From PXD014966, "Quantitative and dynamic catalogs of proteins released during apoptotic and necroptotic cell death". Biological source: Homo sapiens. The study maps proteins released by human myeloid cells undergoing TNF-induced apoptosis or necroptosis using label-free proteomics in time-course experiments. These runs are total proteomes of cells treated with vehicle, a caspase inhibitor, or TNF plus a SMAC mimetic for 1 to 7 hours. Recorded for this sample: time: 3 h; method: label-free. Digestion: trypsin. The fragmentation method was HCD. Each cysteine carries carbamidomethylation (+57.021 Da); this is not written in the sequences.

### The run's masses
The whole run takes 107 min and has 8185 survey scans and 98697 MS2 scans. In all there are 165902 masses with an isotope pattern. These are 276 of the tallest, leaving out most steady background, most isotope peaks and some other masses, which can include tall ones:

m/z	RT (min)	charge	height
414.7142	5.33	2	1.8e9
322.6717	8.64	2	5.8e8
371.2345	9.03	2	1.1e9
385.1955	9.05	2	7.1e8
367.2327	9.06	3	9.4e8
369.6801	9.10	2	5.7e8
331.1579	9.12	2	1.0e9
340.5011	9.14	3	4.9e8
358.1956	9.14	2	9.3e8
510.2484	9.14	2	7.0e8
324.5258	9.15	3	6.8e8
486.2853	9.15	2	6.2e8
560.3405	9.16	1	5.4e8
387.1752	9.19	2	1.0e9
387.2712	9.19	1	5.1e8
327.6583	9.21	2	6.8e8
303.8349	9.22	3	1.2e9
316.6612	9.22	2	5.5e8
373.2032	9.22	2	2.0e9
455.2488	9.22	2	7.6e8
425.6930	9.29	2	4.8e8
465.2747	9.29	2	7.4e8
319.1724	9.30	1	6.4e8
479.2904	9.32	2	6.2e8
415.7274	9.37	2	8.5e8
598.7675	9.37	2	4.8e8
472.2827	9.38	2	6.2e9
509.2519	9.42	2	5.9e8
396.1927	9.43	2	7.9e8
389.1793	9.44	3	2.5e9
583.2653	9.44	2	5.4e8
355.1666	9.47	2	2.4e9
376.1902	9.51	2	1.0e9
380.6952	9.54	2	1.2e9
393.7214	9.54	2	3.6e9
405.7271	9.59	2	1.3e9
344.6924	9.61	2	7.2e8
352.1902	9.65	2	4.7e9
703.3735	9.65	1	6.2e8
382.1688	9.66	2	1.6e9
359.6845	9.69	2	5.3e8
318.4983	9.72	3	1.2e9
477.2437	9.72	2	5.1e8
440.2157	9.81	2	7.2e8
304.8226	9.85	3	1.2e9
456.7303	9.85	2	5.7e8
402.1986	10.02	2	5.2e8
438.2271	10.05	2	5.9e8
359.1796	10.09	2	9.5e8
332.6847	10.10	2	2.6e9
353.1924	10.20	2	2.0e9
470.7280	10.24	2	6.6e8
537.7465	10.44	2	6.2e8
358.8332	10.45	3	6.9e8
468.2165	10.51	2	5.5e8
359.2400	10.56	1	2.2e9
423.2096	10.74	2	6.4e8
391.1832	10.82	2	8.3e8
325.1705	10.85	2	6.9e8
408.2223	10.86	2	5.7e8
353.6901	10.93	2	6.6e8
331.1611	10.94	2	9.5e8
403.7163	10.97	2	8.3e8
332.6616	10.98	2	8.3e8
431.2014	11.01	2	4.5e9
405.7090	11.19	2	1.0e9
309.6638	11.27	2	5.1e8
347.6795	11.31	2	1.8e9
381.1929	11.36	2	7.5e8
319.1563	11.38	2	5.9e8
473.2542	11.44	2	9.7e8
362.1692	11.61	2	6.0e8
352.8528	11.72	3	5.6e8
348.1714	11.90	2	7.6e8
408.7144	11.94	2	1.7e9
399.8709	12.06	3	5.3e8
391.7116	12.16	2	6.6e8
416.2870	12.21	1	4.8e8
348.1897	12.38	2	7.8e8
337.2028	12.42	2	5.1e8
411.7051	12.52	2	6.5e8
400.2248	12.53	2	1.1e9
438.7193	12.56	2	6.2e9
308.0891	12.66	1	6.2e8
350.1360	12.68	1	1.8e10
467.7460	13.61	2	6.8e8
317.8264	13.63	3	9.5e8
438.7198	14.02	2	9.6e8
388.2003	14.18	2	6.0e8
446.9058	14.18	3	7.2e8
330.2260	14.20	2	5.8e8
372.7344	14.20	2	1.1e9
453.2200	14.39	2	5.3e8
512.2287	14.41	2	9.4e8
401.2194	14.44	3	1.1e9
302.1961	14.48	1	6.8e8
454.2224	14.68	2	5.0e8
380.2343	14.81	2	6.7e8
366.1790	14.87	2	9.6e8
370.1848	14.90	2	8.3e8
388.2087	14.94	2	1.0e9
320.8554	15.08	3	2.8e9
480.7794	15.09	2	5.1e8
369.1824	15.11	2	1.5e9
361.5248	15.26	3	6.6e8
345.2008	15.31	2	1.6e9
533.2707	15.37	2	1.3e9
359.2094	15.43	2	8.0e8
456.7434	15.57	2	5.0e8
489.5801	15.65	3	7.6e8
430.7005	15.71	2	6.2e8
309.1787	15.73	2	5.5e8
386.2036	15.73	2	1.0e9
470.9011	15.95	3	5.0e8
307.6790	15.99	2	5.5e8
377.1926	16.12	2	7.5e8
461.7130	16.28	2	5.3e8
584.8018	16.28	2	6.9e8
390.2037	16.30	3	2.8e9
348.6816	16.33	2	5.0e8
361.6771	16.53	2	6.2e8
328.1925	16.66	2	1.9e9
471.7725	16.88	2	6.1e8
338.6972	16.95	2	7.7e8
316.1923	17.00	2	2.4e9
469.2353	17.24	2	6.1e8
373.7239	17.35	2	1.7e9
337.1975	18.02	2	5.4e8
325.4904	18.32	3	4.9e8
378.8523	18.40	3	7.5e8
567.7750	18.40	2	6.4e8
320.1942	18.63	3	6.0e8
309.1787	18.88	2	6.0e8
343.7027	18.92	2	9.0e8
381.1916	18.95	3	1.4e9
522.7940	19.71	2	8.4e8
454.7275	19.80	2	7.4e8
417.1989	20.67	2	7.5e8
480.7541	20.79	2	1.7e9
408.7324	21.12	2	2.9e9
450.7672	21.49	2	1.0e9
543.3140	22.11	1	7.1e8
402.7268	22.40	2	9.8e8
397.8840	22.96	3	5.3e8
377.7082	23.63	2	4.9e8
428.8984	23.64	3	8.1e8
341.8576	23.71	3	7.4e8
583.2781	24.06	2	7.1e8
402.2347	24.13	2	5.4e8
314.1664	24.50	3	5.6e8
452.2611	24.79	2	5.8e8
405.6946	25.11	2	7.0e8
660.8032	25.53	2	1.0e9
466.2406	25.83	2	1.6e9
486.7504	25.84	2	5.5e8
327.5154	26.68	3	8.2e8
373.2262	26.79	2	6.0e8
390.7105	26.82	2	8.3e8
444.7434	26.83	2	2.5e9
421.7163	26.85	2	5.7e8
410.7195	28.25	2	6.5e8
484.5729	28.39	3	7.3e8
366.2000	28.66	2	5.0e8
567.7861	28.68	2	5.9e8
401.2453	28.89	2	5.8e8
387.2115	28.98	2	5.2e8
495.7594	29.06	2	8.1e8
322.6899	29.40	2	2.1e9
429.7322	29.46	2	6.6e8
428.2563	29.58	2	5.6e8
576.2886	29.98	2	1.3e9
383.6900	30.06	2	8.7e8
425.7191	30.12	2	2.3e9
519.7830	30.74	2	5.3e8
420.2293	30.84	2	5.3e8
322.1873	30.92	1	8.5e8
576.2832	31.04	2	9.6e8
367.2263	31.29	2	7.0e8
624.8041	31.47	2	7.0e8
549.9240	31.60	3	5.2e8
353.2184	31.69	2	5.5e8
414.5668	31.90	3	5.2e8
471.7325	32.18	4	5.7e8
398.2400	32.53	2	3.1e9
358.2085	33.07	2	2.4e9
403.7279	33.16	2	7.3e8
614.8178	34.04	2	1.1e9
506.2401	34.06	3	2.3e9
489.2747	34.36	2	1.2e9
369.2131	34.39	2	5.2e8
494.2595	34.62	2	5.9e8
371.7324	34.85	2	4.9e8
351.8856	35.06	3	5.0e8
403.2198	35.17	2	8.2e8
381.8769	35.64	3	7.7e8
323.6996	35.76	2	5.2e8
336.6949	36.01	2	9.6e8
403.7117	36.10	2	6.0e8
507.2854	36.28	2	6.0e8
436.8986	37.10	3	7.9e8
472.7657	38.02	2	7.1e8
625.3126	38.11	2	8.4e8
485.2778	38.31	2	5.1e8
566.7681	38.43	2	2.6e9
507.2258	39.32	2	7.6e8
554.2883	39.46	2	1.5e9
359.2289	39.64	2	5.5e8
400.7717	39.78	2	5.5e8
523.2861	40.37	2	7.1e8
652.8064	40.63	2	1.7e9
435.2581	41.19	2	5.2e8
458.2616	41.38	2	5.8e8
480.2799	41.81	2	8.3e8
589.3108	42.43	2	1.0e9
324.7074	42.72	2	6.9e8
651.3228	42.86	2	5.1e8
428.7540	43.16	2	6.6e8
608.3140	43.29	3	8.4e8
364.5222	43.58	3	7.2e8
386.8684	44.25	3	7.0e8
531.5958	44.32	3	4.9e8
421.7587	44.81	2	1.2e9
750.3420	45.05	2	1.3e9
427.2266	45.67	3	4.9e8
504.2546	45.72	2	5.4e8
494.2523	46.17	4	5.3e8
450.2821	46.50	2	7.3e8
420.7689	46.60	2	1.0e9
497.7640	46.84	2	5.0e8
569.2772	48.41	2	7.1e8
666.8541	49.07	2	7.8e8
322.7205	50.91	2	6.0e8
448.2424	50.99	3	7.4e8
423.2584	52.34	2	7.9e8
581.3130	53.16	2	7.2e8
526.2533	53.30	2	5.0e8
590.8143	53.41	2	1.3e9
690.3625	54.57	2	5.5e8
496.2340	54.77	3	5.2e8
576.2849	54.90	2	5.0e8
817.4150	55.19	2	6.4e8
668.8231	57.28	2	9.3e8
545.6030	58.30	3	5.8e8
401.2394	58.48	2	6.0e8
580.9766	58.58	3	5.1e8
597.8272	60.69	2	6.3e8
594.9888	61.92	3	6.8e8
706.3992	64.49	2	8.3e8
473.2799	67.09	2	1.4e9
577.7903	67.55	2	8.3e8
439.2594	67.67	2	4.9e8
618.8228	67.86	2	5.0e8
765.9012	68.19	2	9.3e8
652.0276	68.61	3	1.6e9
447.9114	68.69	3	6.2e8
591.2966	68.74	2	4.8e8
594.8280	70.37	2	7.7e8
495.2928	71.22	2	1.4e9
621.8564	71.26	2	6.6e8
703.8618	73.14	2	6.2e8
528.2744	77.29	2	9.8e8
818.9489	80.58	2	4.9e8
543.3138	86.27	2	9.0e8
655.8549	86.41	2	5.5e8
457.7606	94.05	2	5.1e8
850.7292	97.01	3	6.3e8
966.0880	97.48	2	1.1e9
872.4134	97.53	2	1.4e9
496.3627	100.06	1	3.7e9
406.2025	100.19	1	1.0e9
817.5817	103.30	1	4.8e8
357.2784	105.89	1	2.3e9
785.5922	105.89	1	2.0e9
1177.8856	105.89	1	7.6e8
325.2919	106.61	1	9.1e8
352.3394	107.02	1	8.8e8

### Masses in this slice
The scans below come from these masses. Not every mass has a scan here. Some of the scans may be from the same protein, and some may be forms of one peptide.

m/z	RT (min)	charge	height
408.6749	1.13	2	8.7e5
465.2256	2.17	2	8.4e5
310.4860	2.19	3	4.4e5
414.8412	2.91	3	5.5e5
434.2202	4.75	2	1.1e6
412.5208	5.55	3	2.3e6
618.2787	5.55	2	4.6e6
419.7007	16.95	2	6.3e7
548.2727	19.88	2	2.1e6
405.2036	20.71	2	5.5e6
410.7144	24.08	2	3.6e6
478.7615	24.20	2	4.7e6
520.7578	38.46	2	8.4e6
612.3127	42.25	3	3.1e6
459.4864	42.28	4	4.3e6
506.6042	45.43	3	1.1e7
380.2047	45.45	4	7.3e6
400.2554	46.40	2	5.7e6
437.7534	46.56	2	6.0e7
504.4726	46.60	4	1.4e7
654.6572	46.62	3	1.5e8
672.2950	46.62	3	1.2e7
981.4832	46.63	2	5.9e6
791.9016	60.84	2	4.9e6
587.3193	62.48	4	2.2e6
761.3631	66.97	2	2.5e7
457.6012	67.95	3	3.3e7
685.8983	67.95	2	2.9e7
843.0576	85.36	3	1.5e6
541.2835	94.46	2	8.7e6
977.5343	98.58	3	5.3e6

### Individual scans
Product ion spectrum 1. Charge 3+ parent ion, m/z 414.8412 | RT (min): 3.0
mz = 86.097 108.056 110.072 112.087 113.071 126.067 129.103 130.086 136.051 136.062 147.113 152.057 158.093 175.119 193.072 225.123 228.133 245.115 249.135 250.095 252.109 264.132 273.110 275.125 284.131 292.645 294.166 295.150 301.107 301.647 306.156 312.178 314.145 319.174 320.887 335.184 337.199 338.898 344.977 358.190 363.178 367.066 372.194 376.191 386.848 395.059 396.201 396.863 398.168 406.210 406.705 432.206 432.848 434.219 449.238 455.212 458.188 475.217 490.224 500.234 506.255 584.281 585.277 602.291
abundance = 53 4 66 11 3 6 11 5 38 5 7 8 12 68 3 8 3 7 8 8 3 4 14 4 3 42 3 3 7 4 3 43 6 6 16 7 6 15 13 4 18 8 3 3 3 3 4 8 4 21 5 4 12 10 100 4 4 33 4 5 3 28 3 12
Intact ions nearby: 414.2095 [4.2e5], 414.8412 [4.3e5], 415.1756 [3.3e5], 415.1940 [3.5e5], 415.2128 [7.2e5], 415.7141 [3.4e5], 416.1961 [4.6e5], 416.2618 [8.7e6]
Identified fragments: 110.072 [imm(H)], 112.087 [imm(R-NH3)], 158.093 [y1-NH3], 175.119 [y1], 252.109 [b2], 319.174 [y3]
Top hit: HNEGDDQQGSR
Conf.: leaning

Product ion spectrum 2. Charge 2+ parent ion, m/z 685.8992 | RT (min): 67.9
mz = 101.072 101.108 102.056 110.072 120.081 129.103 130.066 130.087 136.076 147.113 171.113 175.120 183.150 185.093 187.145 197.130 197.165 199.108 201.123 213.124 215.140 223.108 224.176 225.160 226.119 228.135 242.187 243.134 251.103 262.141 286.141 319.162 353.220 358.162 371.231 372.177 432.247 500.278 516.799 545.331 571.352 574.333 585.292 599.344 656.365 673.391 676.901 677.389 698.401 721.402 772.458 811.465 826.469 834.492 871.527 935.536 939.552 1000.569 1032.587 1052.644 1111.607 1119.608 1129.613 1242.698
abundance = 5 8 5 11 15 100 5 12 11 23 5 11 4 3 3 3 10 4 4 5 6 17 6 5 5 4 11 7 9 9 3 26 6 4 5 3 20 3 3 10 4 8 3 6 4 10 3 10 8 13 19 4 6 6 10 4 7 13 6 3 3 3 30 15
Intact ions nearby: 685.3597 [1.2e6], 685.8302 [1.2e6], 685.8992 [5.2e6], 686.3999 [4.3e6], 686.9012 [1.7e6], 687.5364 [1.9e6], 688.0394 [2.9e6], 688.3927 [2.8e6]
Identified fragments: 101.072 [imm(Q)], 101.108 [a1], 102.056 [imm(E)], 129.103 [y1-H2O], 130.087 [y1-NH3], 147.113 [y1], 171.113 [int(LG)], 215.140 [int(LE-CO)], 224.176 [b2-H2O], 225.160 [b2-NH3], 228.135 [int(VQ)], 242.187 [b2], 243.134 [int(LE)], 262.141 [y2], 286.141 [int(LGD)], 319.162 [y3], 353.220 [b3-H2O], 358.162 [int(EEV)], 371.231 [b3], 372.177 [int(LEE)], 432.247 [y4], 500.278 [b4], 545.331 [y5], 599.344 [b5], 656.365 [y6-NH3], 673.391 [y6], 676.901 [precursor-H2O^2], 677.389 [precursor-NH3^2], 772.458 [y7], 826.469 [b7], 871.527 [y8], 939.552 [b8], 1000.569 [y9], 1052.644 [b9], 1111.607 [y10-H2O], 1129.613 [y10], 1242.698 [y11]
Top hit: KLEEVVQILGDK
Conf.: confident

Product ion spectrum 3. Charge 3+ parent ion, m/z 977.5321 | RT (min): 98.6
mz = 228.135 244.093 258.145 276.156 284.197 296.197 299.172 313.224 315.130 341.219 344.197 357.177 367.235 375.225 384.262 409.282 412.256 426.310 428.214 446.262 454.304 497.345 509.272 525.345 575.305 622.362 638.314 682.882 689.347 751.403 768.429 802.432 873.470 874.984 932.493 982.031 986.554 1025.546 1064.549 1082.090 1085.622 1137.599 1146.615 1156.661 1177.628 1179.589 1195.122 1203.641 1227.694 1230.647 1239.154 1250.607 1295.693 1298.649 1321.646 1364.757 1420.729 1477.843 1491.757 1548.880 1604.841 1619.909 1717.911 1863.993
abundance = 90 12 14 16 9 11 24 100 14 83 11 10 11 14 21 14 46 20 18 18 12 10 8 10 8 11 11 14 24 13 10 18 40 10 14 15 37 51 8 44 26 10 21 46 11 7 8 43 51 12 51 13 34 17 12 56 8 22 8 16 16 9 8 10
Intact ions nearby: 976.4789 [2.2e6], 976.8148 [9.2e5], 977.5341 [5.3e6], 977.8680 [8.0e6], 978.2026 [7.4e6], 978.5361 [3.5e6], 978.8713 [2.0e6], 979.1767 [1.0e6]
Identified fragments: 228.135 [b3], 244.093 [int(NE)], 258.145 [y2-H2O], 276.156 [y2], 284.197 [int(GIL)], 299.172 [int(LAN)], 313.224 [a4], 315.130 [int(ANE)], 341.219 [b4], 357.177 [int(NEL)], 375.225 [y3], 412.256 [int(ILAN)], 426.310 [a5], 428.214 [int(LANE)], 446.262 [y4], 454.304 [b5], 497.345 [a6], 525.345 [b6], 575.305 [y5], 622.362 [b7-NH3], 682.882 [y13^2], 689.347 [y6], 751.403 [b8-NH3], 768.429 [b8], 802.432 [y7], 873.470 [y8], 874.984 [y17^2], 932.493 [y18^2], 982.031 [y19^2], 986.554 [y9], 1025.546 [y20^2], 1082.090 [y21^2], 1085.622 [y10], 1137.599 [y22-H2O^2], 1146.615 [y22^2], 1156.661 [y11], 1195.122 [y23-NH3^2], 1203.641 [y23^2], 1227.694 [y12], 1230.647 [y24-NH3^2], 1239.154 [y24^2], 1295.693 [y25^2], 1364.757 [y13], 1477.843 [y14], 1548.880 [y15], 1619.909 [y16], 1863.993 [y18]
Top hit: IGGILANELSVDEAALHAAVIAINEAVEK
Conf.: confident

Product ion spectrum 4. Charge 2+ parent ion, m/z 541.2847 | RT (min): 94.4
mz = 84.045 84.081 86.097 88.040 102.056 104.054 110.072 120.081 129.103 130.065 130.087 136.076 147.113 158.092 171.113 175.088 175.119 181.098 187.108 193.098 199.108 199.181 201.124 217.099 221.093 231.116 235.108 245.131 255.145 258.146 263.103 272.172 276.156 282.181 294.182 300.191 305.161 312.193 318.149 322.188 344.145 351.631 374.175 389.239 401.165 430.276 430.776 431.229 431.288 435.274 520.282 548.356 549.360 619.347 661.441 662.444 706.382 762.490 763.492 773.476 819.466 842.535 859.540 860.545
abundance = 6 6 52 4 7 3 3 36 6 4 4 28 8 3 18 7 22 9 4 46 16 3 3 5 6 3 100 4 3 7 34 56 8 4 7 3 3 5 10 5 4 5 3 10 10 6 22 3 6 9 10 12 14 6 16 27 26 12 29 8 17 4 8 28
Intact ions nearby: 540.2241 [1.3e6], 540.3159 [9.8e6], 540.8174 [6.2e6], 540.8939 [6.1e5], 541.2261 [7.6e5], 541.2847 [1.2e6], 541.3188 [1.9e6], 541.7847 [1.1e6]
Identified fragments: 84.045 [imm(E-H2O)], 84.081 [imm(K-NH3)], 86.097 [imm(L/I)], 88.040 [a1], 102.056 [imm(E)], 104.054 [imm(M)], 120.081 [imm(F)], 129.103 [y1-H2O], 130.087 [y1-NH3], 147.113 [y1], 235.108 [a2], 258.146 [y2-H2O], 263.103 [b2], 276.156 [y2], 282.181 [int(LSV-H2O)], 300.191 [int(LSV)], 318.149 [int(SVM)], 374.175 [int(MLE)], 389.239 [y3], 520.282 [y4], 619.347 [y5], 706.382 [y6], 819.466 [y7]
Top hit: DFLSVMLEK
Conf.: confident

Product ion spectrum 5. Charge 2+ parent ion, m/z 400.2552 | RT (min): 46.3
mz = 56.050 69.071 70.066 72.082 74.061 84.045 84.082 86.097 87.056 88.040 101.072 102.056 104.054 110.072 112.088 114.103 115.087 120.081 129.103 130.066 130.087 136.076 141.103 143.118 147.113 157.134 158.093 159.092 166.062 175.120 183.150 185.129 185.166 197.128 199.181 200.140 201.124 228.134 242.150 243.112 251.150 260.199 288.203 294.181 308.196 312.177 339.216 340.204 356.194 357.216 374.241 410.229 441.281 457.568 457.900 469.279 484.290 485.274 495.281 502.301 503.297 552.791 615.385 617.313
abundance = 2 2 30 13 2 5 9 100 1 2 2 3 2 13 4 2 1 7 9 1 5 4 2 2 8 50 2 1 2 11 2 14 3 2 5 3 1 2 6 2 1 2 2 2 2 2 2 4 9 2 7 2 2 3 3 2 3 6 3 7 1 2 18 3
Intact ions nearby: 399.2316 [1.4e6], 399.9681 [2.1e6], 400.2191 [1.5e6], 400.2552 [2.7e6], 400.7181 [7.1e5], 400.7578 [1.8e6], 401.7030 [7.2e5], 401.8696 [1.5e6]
Identified fragments: 84.045 [imm(Q-NH3)], 84.082 [imm(K-NH3)], 86.097 [imm(L/I)], 87.056 [imm(N)], 101.072 [imm(Q)], 129.103 [y1-H2O], 130.087 [y1-NH3], 147.113 [y1], 157.134 [a2], 185.129 [b2], 200.140 [int(NL-CO)], 228.134 [int(NL)], 242.150 [int(LQ)], 243.112 [int(QN)], 260.199 [y2], 308.196 [y5^2], 356.194 [int(LQN)], 357.216 [y3-NH3], 374.241 [y3], 469.279 [int(LLQN)], 484.290 [y4-H2O], 485.274 [y4-NH3], 502.301 [y4], 615.385 [y5]
Top hit: ALLQNLK
Conf.: confident

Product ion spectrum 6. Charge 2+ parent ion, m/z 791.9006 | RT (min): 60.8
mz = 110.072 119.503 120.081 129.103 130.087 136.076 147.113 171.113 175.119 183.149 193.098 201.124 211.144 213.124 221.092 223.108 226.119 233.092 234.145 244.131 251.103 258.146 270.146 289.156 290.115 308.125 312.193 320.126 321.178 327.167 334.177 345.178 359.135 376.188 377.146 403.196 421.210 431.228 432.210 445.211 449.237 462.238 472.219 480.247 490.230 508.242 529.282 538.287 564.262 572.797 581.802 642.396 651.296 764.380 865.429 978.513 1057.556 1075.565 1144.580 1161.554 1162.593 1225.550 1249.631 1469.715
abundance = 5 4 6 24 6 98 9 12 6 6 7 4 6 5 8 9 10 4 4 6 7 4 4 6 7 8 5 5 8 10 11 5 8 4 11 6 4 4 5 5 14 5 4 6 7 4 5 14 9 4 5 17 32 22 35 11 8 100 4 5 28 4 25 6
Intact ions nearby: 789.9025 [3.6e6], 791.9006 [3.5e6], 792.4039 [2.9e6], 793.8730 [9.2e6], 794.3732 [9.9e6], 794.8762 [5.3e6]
Identified fragments: 129.103 [y1-H2O], 130.087 [y1-NH3], 136.076 [imm(Y)], 147.113 [y1], 171.113 [b2], 183.149 [int(PL-CO)], 193.098 [int(GY-CO)], 201.124 [int(LS)], 211.144 [int(PL)], 221.092 [int(GY)], 223.108 [int(YS-CO)], 233.092 [int(YS-H2O)], 234.145 [y2], 251.103 [int(YS)], 290.115 [int(GYS-H2O)], 308.125 [int(GYS)], 312.193 [int(PLT)], 321.178 [y3], 334.177 [b3], 403.196 [b4-H2O], 421.210 [b4], 431.228 [y4-H2O], 432.210 [y4-NH3], 449.237 [y4], 480.247 [a5], 490.230 [b5-H2O], 508.242 [b5], 529.282 [y10-H2O^2], 538.287 [y10^2], 564.262 [y5], 572.797 [y11-H2O^2], 581.802 [y11^2], 651.296 [y6], 764.380 [y7], 865.429 [y8], 978.513 [y9], 1057.556 [y10-H2O], 1075.565 [y10], 1144.580 [y11-H2O], 1162.593 [y11], 1249.631 [y12], 1469.715 [y14]
Top hit: IGYSSPLTLSDQSSK
Conf.: confident

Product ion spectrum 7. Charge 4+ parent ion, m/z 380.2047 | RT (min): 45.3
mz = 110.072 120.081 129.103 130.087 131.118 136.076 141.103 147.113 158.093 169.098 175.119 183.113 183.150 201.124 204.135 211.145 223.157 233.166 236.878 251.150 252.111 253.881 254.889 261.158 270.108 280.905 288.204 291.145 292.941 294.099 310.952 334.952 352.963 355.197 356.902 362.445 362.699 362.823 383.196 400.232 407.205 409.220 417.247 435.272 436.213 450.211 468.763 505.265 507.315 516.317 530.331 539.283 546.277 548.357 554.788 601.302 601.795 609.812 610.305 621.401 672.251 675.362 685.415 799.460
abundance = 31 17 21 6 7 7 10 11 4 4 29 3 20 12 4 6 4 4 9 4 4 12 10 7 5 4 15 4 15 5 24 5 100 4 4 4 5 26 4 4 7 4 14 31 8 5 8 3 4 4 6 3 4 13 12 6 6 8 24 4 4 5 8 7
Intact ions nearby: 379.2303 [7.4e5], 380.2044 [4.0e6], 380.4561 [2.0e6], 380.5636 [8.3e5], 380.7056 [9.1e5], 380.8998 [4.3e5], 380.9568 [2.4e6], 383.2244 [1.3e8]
Identified fragments: 110.072 [imm(H)], 120.081 [imm(F)], 141.103 [a2], 158.093 [y1-NH3], 169.098 [b2], 175.119 [y1], 288.204 [y2], 362.445 [y12^4], 362.699 [y12^4 isotope], 400.232 [y6^2], 435.272 [y3], 468.763 [y7^2], 546.277 [y9-NH3^2], 548.357 [y4], 554.788 [y9^2], 609.812 [y10-H2O^2], 610.305 [y10-NH3^2], 675.362 [y11^2], 685.415 [y5], 799.460 [y6]
Top hit: APLQGDHNHLFIR
Conf.: confident

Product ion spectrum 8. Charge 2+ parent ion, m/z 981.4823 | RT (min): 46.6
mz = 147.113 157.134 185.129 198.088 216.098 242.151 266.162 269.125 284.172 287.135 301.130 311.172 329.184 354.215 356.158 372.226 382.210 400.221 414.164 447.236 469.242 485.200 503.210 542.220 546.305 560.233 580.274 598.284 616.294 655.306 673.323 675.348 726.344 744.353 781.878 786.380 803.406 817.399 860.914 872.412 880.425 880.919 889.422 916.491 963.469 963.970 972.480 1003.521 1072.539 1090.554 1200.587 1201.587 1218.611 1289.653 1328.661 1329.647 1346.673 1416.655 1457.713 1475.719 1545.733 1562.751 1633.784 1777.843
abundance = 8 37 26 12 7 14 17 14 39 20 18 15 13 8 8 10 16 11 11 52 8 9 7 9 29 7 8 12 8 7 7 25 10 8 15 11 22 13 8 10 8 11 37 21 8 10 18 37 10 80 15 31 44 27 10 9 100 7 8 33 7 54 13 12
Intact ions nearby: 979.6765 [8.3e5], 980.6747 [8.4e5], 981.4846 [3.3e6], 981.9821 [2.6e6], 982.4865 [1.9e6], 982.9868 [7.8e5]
Identified fragments: 147.113 [y1], 157.134 [a2], 185.129 [b2], 198.088 [int(QS-H2O)], 216.098 [int(QS)], 242.151 [b3], 266.162 [y2-H2O], 269.125 [int(AQS-H2O)], 284.172 [y2], 287.135 [int(AQS)], 301.130 [int(YH)], 311.172 [b4-H2O], 329.184 [b4], 372.226 [a5], 382.210 [b5-H2O], 400.221 [b5], 447.236 [y3], 469.242 [b6-H2O], 546.305 [y4], 598.284 [b7-H2O], 616.294 [b7], 655.306 [b8-H2O], 673.323 [b8], 675.348 [y5], 726.344 [b9-H2O], 744.353 [b9], 781.878 [y14^2], 786.380 [y6-NH3], 803.406 [y6], 817.399 [y15^2], 860.914 [y16^2], 872.412 [b10], 880.425 [y17-H2O^2], 889.422 [y17^2], 916.491 [y7], 972.480 [precursor-H2O^2], 1003.521 [y8], 1072.539 [y9-H2O], 1090.554 [y9], 1201.587 [y10-NH3], 1218.611 [y10], 1289.653 [y11], 1328.661 [y12-H2O], 1329.647 [y12-NH3], 1346.673 [y12], 1416.655 [b15], 1457.713 [y13-H2O], 1475.719 [y13], 1545.733 [y14-NH3], 1562.751 [y14], 1633.784 [y15], 1777.843 [y17]
Top hit: AIGSASEGAQSSLQEVYHK
Conf.: confident

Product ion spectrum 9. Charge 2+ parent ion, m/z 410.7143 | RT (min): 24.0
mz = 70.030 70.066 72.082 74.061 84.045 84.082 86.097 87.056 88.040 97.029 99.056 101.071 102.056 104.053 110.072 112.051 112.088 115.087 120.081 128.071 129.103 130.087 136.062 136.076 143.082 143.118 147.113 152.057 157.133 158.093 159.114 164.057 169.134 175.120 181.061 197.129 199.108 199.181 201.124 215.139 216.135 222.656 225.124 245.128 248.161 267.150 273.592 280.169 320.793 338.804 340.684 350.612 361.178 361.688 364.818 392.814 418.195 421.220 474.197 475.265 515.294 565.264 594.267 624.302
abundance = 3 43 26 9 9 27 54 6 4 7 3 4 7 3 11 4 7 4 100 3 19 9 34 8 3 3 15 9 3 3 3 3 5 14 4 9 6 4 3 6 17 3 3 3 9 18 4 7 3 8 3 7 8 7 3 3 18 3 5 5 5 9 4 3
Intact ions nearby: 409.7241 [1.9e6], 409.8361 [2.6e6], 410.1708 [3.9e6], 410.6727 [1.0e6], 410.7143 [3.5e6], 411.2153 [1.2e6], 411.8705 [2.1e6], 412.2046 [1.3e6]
Identified fragments: 70.066 [imm(P)], 72.082 [imm(V)], 74.061 [imm(T)], 84.082 [imm(K-NH3)], 87.056 [imm(N)], 88.040 [imm(D)], 120.081 [imm(F)], 129.103 [y1-H2O], 130.087 [y1-NH3], 147.113 [y1], 169.134 [a2], 197.129 [b2], 248.161 [y2], 361.178 [y6^2], 474.197 [int(PFND)], 624.302 [y5]
Top hit: VPFNDTK
Conf.: tentative

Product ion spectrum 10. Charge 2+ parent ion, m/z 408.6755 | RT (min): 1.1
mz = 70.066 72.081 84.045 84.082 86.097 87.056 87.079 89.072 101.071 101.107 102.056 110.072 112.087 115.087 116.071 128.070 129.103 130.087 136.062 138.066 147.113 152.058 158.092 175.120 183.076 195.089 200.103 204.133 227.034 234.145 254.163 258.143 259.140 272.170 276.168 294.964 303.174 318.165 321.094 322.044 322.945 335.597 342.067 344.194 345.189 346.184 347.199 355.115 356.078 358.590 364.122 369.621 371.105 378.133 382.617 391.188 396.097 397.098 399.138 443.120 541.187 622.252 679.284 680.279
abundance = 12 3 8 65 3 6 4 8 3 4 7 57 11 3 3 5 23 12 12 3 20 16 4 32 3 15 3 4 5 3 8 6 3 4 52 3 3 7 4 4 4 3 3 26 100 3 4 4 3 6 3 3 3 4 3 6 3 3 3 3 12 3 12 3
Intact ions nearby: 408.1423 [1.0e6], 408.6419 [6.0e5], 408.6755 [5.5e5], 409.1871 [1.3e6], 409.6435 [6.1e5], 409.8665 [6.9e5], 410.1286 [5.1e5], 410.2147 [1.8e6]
Identified fragments: 110.072 [imm(H)], 112.087 [imm(R-NH3)], 158.092 [y1-NH3], 175.120 [y1], 195.089 [b2], 259.140 [y2-NH3], 276.168 [y2], 355.115 [b3], 391.188 [y3], 541.187 [b5], 622.252 [y5], 679.284 [y6]
Top hit: HGCADTR
Conf.: confident

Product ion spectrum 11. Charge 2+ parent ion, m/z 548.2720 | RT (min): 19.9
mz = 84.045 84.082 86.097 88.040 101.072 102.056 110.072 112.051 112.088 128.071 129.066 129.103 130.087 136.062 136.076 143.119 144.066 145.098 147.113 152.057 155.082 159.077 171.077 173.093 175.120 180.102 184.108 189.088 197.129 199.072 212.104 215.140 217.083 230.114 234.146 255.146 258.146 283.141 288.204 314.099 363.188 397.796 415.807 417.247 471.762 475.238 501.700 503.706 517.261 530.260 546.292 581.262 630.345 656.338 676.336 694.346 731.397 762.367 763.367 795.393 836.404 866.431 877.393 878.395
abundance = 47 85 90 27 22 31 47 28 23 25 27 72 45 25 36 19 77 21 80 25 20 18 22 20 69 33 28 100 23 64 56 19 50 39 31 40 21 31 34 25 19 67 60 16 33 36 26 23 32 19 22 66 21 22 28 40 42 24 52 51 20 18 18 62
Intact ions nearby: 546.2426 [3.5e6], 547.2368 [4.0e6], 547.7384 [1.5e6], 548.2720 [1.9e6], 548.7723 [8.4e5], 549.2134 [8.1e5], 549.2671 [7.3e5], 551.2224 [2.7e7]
Identified fragments: 84.045 [imm(E-H2O)], 84.082 [imm(K-NH3)], 86.097 [imm(L/I)], 101.072 [a2], 102.056 [imm(E)], 129.066 [b2], 129.103 [y1-H2O], 130.087 [y1-NH3], 147.113 [y1], 212.104 [b3-H2O], 230.114 [b3], 258.146 [y2-H2O], 283.141 [b4-H2O], 363.188 [y3], 475.238 [y9-H2O^2], 517.261 [y5-CH4SO], 581.262 [y5], 630.345 [y6-CH4SO], 676.336 [y6-H2O], 694.346 [y6], 731.397 [y7-CH4SO], 795.393 [y7], 866.431 [y8]
Top hit: AGTATLAM[+15.9949]SEK
Conf.: confident

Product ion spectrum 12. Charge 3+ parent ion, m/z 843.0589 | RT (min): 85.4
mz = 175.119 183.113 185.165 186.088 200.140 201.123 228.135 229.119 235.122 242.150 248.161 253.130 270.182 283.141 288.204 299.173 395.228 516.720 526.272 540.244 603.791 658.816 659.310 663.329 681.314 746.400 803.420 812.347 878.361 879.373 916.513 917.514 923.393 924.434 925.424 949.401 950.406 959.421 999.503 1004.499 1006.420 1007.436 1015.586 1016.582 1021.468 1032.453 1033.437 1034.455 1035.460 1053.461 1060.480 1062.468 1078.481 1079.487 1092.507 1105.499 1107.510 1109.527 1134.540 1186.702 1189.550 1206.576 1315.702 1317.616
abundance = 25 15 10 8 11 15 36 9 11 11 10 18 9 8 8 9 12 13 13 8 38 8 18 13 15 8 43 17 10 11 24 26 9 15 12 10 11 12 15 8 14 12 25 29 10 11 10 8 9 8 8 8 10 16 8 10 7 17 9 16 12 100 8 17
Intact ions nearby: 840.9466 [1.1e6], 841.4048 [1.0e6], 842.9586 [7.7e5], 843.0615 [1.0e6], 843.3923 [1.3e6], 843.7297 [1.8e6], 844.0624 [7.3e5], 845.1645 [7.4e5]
Identified fragments: 200.140 [a2], 228.135 [b2], 248.161 [y2], 283.141 [int(QPG)], 299.173 [b3], 395.228 [y3], 526.272 [y4], 603.791 [y10^2], 658.816 [y11-H2O^2], 659.310 [y11-NH3^2], 663.329 [y5], 681.314 [int(PGQNFH)], 924.434 [y7], 1035.460 [y8-NH3], 1092.507 [y9-NH3], 1109.527 [y9], 1189.550 [y10-NH3], 1206.576 [y10], 1317.616 [y11-NH3]
Top hit: LNATNIELATVQPGQNFHMFTK with an iron(III) ion in place of three protons (+52.911 Da); the site is not settled
Conf.: tentative

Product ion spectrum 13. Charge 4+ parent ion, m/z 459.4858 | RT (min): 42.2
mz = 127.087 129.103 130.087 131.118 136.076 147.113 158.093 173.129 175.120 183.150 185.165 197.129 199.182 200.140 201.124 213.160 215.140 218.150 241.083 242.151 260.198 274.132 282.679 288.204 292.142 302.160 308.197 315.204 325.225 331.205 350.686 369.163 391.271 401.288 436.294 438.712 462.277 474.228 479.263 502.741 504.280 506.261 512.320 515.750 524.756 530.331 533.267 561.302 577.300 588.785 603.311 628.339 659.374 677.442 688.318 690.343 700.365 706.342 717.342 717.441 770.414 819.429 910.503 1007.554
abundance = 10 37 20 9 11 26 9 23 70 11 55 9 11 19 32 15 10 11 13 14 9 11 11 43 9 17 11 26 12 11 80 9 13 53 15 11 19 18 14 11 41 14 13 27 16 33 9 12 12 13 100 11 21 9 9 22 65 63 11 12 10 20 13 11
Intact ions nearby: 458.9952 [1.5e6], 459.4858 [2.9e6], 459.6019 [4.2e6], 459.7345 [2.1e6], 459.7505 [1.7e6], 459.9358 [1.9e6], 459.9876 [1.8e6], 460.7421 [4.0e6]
Identified fragments: 127.087 [a2], 158.093 [y1-NH3], 175.120 [y1], 274.132 [b3-H2O], 288.204 [y2], 292.142 [b3], 369.163 [b6^2], 401.288 [y3], 474.228 [b8^2], 512.320 [y4-H2O], 515.750 [b9-H2O^2], 524.756 [b9^2], 530.331 [y4], 588.785 [b10^2], 659.374 [y5], 770.414 [y6-NH3]
Top hit: GPHCERPLTQEELLR
Conf.: confident
Probable second peptide in the scan: IQKPPLPPTTER/3 at m/z 459.60, with 242.151 [b2], 506.261 [y4], 603.311 [y5], 677.442 [b6], 700.365 [y6], 910.503 [y8], 1007.554 [y9]

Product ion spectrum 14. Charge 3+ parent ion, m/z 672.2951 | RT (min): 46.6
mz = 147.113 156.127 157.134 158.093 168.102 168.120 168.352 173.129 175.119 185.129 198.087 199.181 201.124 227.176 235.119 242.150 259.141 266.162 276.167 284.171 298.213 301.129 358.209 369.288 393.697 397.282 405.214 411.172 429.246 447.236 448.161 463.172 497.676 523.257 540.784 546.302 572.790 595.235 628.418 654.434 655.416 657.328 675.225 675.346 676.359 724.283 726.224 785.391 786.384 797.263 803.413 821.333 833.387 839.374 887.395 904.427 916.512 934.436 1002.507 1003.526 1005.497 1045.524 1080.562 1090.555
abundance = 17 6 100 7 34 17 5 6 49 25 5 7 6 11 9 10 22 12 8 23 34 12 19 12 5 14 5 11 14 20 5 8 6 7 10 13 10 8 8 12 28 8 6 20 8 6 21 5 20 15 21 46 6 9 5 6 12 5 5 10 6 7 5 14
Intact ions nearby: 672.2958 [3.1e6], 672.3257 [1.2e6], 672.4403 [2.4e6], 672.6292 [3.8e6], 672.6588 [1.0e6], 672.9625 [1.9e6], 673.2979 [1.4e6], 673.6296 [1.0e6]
Compared with scan 8, this peptide measures about 52.91 Da heavier. The peaks in common include that scan's y1, y2, y3, y4, y5, y6, y8 and y9. Moved by the same mass: that scan's b8 to 726.224, b9 to 797.263.
Identified fragments: 147.113 [y1], 157.134 [a2], 185.129 [b2], 242.150 [b3], 266.162 [y2-H2O], 284.171 [y2], 393.697 [y6-NH3^2], 447.236 [y3], 546.302 [y4], 657.328 [y5-H2O], 675.346 [y5], 726.224 [b8], 785.391 [y6-H2O], 786.384 [y6-NH3], 797.263 [b9], 803.413 [y6], 1003.526 [y8], 1090.555 [y9]
Top hit: AIGSASEGAQSSLQEVYHK with an iron(III) ion in place of three protons (+52.911 Da) (unlocalised)
Conf.: fairly confident

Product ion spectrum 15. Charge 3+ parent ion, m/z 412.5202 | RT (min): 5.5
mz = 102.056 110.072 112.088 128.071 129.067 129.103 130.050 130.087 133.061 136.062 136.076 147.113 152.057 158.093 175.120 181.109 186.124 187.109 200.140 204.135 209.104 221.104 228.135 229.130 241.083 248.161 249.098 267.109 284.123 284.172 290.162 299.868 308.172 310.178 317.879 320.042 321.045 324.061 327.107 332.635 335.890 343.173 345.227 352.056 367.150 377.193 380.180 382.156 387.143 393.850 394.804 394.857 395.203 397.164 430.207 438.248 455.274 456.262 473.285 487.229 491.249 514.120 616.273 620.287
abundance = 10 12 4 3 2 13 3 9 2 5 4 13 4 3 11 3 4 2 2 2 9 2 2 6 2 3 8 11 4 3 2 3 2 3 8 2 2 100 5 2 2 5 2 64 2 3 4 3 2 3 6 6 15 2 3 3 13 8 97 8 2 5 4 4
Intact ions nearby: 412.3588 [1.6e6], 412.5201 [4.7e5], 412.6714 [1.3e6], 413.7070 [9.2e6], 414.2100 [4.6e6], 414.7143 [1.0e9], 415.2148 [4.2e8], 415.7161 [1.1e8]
Identified fragments: 102.056 [imm(E)], 112.088 [imm(R-NH3)], 129.103 [y1-H2O], 130.087 [y1-NH3], 147.113 [y1], 248.161 [y2], 343.173 [b3], 430.207 [b4], 487.229 [b5], 491.249 [y4], 616.273 [b6], 620.287 [y5]
Top hit: RADSGEEENTK
Conf.: fairly confident

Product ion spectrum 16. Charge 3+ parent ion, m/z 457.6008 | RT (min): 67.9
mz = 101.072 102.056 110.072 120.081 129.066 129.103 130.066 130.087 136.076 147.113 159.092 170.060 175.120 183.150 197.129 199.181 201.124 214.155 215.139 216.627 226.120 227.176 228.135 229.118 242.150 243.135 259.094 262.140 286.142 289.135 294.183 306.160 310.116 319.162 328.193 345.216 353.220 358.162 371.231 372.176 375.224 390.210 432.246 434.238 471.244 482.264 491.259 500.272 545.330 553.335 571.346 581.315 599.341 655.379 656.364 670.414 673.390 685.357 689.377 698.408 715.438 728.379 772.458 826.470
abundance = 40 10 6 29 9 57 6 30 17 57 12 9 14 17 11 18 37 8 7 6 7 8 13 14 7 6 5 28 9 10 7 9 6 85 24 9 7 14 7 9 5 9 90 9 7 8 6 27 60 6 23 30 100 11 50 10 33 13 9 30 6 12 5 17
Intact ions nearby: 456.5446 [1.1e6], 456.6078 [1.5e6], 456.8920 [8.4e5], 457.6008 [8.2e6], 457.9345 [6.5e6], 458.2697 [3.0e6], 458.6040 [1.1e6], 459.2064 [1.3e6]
The same neutral mass as scan 2, at another charge and at about the same time. Recurring here: that scan's b7, y1, y2, y3, y4, y5, y6 and y7.
Identified fragments: 101.072 [imm(Q)], 102.056 [imm(E)], 129.103 [y1-H2O], 130.087 [y1-NH3], 147.113 [y1], 199.181 [int(IL-CO)], 201.124 [int(EV-CO)], 214.155 [int(QI-CO)], 215.139 [int(LE-CO)], 216.627 [y4^2], 227.176 [int(IL)], 228.135 [int(VQ)], 229.118 [int(EV)], 242.150 [int(QI)], 243.135 [int(LE)], 259.094 [int(EE)], 262.140 [y2], 286.142 [int(LGD)], 319.162 [y3], 328.193 [y6-H2O^2], 353.220 [b3-H2O], 358.162 [int(EEV)], 371.231 [b3], 372.176 [int(LEE)], 432.246 [y4], 471.244 [int(LEEV)], 482.264 [b4-H2O], 500.272 [b4], 545.330 [y5], 571.346 [a5], 599.341 [b5], 655.379 [y6-H2O], 656.364 [y6-NH3], 670.414 [a6], 673.390 [y6], 698.408 [b6], 772.458 [y7], 826.470 [b7]
Top hit: KLEEVVQILGDK
Conf.: confident

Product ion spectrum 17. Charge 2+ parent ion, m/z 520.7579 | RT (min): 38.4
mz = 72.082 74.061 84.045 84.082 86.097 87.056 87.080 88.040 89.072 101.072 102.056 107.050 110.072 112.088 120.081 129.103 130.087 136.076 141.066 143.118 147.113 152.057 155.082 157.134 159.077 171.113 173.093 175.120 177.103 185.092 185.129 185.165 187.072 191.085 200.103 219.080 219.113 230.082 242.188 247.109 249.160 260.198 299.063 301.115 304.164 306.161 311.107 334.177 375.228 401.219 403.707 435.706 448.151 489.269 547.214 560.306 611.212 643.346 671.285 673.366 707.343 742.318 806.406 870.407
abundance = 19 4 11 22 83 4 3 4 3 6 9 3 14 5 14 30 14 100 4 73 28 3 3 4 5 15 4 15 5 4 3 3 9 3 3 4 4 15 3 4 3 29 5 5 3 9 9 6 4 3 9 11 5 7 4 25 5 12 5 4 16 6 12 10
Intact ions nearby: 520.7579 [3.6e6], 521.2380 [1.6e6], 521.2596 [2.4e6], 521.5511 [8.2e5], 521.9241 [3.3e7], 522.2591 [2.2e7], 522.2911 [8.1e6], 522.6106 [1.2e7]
Identified fragments: 84.082 [imm(K-NH3)], 86.097 [imm(L/I)], 87.056 [imm(N)], 88.040 [imm(D)], 129.103 [y1-H2O], 130.087 [y1-NH3], 136.076 [imm(Y)], 143.118 [a2], 147.113 [y1], 171.113 [b2], 191.085 [int(M[+15.9949]A-CO)], 219.080 [int(M[+15.9949]A)], 242.188 [y2-H2O], 260.198 [y2], 301.115 [int(AND)], 311.107 [int(YM[+15.9949])], 334.177 [b3], 375.228 [y3], 403.707 [y7-CH4SO^2], 435.706 [y7^2], 448.151 [int(M[+15.9949]AND)], 489.269 [y4], 560.306 [y5], 643.346 [y6-CH4SO], 707.343 [y6], 806.406 [y7-CH4SO], 870.407 [y7]
Top hit: GLYM[+15.9949]ANDLK
Conf.: confident

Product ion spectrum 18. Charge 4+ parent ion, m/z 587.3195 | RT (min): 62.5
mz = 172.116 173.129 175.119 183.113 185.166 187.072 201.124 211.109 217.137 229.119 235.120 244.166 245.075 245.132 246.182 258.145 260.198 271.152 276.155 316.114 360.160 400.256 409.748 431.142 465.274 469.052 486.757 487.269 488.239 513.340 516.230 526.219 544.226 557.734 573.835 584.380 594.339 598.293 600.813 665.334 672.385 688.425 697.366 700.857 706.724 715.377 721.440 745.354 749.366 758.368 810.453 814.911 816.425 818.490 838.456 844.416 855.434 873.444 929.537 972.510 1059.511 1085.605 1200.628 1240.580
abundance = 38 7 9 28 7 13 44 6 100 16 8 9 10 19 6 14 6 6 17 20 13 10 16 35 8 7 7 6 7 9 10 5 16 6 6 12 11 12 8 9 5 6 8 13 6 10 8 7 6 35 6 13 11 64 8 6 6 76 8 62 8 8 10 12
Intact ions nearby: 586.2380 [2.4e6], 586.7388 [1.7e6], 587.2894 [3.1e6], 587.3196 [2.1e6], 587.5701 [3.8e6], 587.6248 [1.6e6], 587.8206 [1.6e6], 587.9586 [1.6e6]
Identified fragments: 201.124 [a2], 211.109 [b2-H2O], 229.119 [b2], 246.182 [y2], 400.256 [y4], 409.748 [y8^2], 513.340 [y5], 573.835 [y11^2], 584.380 [y6], 594.339 [b5-H2O], 600.813 [b10^2], 700.857 [b12^2], 706.724 [y19^3], 721.440 [y7], 818.490 [y8], 838.456 [b7-H2O], 873.444 [b15-NH3^2]
Top hit: EVINRPFTNESLQPHALGPVK
Conf.: fairly confident
Probable second peptide in the scan: MLDAEDIVGTARPDEK/3 at m/z 587.29, with 245.132 [b2], 276.155 [y2], 360.160 [b3], 488.239 [y4], 715.377 [y6], 816.425 [y7], 972.510 [y9], 1200.628 [y11]

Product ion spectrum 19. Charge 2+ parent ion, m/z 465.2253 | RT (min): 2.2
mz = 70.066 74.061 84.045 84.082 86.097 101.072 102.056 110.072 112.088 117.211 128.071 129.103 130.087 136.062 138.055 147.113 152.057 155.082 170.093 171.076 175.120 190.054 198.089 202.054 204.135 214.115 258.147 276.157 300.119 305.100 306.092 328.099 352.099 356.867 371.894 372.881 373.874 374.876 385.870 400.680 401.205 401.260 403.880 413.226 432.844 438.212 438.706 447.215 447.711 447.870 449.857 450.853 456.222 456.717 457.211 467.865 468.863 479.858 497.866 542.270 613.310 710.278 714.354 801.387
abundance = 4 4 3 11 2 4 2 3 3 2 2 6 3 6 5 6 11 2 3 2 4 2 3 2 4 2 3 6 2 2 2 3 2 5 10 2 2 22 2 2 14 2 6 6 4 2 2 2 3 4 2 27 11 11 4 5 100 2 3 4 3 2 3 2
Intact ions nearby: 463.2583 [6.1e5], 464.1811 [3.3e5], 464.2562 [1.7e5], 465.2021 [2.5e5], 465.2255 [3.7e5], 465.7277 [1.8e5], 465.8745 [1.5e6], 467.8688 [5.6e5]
Identified fragments: 74.061 [imm(T)], 84.045 [imm(E-H2O)], 101.072 [a1], 102.056 [imm(E)], 110.072 [imm(H)], 112.088 [imm(R-NH3)], 175.120 [y1], 198.089 [b2-H2O], 300.119 [b3-NH3], 413.226 [y3], 456.222 [precursor-H2O^2], 456.717 [precursor-NH3^2], 542.270 [y4], 613.310 [y5], 714.354 [y6], 801.387 [y7]
Top hit: QSTAEHTR
Conf.: fairly confident

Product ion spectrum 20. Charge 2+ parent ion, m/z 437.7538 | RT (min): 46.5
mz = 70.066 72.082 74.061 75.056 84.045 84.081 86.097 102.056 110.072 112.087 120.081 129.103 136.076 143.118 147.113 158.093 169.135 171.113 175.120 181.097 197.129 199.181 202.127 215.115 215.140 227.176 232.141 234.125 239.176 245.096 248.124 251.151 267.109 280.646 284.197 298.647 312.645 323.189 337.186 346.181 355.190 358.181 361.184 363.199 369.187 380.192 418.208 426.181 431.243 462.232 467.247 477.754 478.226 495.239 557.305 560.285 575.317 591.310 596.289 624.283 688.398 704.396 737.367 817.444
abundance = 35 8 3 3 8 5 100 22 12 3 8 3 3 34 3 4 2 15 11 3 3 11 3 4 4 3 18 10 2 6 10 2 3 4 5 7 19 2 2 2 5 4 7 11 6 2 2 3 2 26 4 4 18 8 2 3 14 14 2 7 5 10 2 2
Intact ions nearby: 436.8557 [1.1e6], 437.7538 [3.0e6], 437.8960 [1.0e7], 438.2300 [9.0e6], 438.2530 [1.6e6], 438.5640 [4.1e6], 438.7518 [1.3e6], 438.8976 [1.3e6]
Identified fragments: 74.061 [imm(T)], 86.097 [imm(L/I)], 112.087 [imm(R-NH3)], 143.118 [a2], 158.093 [y1-NH3], 171.113 [b2], 175.120 [y1], 284.197 [b3], 363.199 [y3], 478.226 [y4], 591.310 [y5], 704.396 [y6]
Top hit: GLLLDTSR
Conf.: tentative
Also possible: GILIDTSR (tentative)
Leucine and isoleucine cannot be told apart here.

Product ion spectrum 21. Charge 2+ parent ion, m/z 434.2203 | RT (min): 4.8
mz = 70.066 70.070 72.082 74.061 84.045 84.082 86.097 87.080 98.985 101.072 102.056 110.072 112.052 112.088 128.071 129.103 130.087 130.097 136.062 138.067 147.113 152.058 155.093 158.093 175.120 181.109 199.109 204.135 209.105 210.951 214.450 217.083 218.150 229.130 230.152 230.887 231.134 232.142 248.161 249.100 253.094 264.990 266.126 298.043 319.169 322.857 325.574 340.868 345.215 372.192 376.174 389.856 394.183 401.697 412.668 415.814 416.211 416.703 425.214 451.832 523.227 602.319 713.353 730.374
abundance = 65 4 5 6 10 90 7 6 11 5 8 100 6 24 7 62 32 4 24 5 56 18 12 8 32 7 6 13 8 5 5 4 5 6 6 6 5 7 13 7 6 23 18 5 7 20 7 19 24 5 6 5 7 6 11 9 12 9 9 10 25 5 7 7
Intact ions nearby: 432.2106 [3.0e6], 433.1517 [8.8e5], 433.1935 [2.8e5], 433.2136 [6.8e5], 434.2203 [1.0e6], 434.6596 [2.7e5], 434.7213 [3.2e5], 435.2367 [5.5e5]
Identified fragments: 70.066 [imm(P)], 74.061 [imm(T)], 84.045 [imm(E-H2O)], 84.082 [imm(K-NH3)], 101.072 [imm(Q)], 102.056 [imm(E)], 110.072 [imm(H)], 129.103 [y1-H2O], 130.087 [y1-NH3], 147.113 [y1], 199.109 [int(PT)], 230.152 [y2-H2O], 231.134 [y2-NH3], 248.161 [y2], 249.100 [b2-NH3], 266.126 [b2], 345.215 [y3], 376.174 [b3-H2O], 394.183 [b3], 425.214 [precursor-H2O^2], 523.227 [b4], 602.319 [y5], 713.353 [y6-NH3], 730.374 [y6]
Top hit: HQQEPTK
Conf.: confident

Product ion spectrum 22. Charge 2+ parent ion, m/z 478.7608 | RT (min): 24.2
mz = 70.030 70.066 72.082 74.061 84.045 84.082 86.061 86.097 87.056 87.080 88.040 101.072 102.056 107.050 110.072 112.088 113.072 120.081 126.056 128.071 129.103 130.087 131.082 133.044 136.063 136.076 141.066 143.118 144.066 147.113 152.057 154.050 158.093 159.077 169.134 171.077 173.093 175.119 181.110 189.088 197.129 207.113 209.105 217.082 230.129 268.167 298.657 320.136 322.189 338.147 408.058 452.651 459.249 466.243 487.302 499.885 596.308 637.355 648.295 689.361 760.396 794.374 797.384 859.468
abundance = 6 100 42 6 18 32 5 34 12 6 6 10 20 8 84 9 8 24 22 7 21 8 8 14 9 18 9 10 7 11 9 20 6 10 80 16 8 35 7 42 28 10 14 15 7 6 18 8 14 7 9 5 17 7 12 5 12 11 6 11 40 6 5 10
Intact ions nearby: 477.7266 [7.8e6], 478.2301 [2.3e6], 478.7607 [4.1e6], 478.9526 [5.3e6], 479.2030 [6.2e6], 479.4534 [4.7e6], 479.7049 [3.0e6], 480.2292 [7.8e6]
Identified fragments: 70.066 [imm(P)], 72.082 [imm(V)], 84.045 [imm(Q-NH3)], 86.097 [imm(L/I)], 88.040 [imm(D)], 101.072 [imm(Q)], 112.088 [imm(R-NH3)], 158.093 [y1-NH3], 169.134 [a2], 175.119 [y1], 197.129 [b2], 268.167 [b3], 487.302 [y4], 689.361 [y6], 760.396 [y7], 859.468 [y8]
Top hit: PVASDIQAR
Conf.: confident

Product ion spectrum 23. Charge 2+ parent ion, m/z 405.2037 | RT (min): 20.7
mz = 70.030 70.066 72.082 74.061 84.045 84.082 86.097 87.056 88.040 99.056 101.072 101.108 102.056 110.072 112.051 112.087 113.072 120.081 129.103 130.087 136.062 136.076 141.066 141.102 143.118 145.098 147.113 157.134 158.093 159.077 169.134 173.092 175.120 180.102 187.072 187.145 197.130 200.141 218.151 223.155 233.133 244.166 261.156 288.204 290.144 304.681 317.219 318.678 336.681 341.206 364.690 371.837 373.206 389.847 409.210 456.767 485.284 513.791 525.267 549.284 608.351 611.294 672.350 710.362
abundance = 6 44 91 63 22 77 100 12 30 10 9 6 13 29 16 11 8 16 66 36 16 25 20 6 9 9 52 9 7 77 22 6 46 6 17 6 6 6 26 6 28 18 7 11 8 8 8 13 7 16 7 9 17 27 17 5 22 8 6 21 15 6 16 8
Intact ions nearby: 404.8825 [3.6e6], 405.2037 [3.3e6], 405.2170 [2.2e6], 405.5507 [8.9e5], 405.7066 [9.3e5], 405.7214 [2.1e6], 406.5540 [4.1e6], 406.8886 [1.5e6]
Identified fragments: -
Top hit: not identified

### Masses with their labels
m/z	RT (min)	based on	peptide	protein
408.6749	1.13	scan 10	HGCADTR	VPS35L
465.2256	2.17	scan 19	QSTAEHTR	VPS72
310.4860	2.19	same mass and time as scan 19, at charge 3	QSTAEHTR	VPS72
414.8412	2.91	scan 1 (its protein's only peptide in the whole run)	HNEGDDQQGSR (uncertain)	FBXO4, if the peptide is right (rests on one peptide)
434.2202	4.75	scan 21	HQQEPTK	VPS35L
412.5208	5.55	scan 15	RADSGEEENTK	PBDC1
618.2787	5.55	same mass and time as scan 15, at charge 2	RADSGEEENTK	PBDC1
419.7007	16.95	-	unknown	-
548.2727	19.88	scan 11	AGTATLAM[+15.9949]SEK	VPS35L
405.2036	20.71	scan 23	unknown	-
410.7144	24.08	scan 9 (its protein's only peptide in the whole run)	VPFNDTK (only a guess)	PPP1R21, if the peptide is right (rests on one peptide)
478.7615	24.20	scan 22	PVASDIQAR	FNDC3A
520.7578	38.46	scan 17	GLYM[+15.9949]ANDLK	GSTK1
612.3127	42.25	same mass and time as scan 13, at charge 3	GPHCERPLTQEELLR	VPS72
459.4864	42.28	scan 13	GPHCERPLTQEELLR	VPS72
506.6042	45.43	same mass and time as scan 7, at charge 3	APLQGDHNHLFIR	LEO1
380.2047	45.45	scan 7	APLQGDHNHLFIR	LEO1
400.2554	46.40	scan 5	ALLQNLK	STX8
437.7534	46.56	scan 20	GLLLDTSR (I or L uncertain)	HEXB (or a close relative)
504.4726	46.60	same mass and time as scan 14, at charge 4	AIGSASEGAQSSLQEVYHK + an iron(III) ion in place of three protons (+52.911 Da) (site open)	PSMA5
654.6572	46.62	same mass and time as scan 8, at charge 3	AIGSASEGAQSSLQEVYHK	PSMA5
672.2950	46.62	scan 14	AIGSASEGAQSSLQEVYHK, carrying an iron(III) ion in place of three protons (+52.911 Da) at an undetermined site	PSMA5
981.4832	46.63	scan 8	AIGSASEGAQSSLQEVYHK	PSMA5
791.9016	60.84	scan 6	IGYSSPLTLSDQSSK	ACSL4
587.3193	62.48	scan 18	EVINRPFTNESLQPHALGPVK	KIF22
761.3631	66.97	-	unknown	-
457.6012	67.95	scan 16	KLEEVVQILGDK	ITPA
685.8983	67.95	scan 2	KLEEVVQILGDK	ITPA
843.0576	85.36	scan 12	LNATNIELATVQPGQNFHMFTK with an iron(III) ion in place of three protons (+52.911 Da) (unlocalised) (only a guess)	PSMA5, if the peptide is right
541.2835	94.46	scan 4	DFLSVMLEK	GSTK1
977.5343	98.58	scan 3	IGGILANELSVDEAALHAAVIAINEAVEK	IQGAP2

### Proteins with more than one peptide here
- Scans 4 and 17: 2 peptides of Glutathione S-transferase kappa 1 (GSTK1, Q9Y2Q3). These scans cover residues 63-71 and 86-94 of its 226 residues.
- Scans 10, 11 and 21: 3 peptides of VPS35 endosomal protein-sorting factor-like (VPS35L, Q7Z3J2). These scans cover residues 147-157, 596-602 and 923-929 of its 963 residues.
- Scans 13 and 19: 2 peptides of Vacuolar protein sorting-associated protein 72 homolog (VPS72, Q15906). These scans cover residues 135-142 and 160-174 of its 364 residues.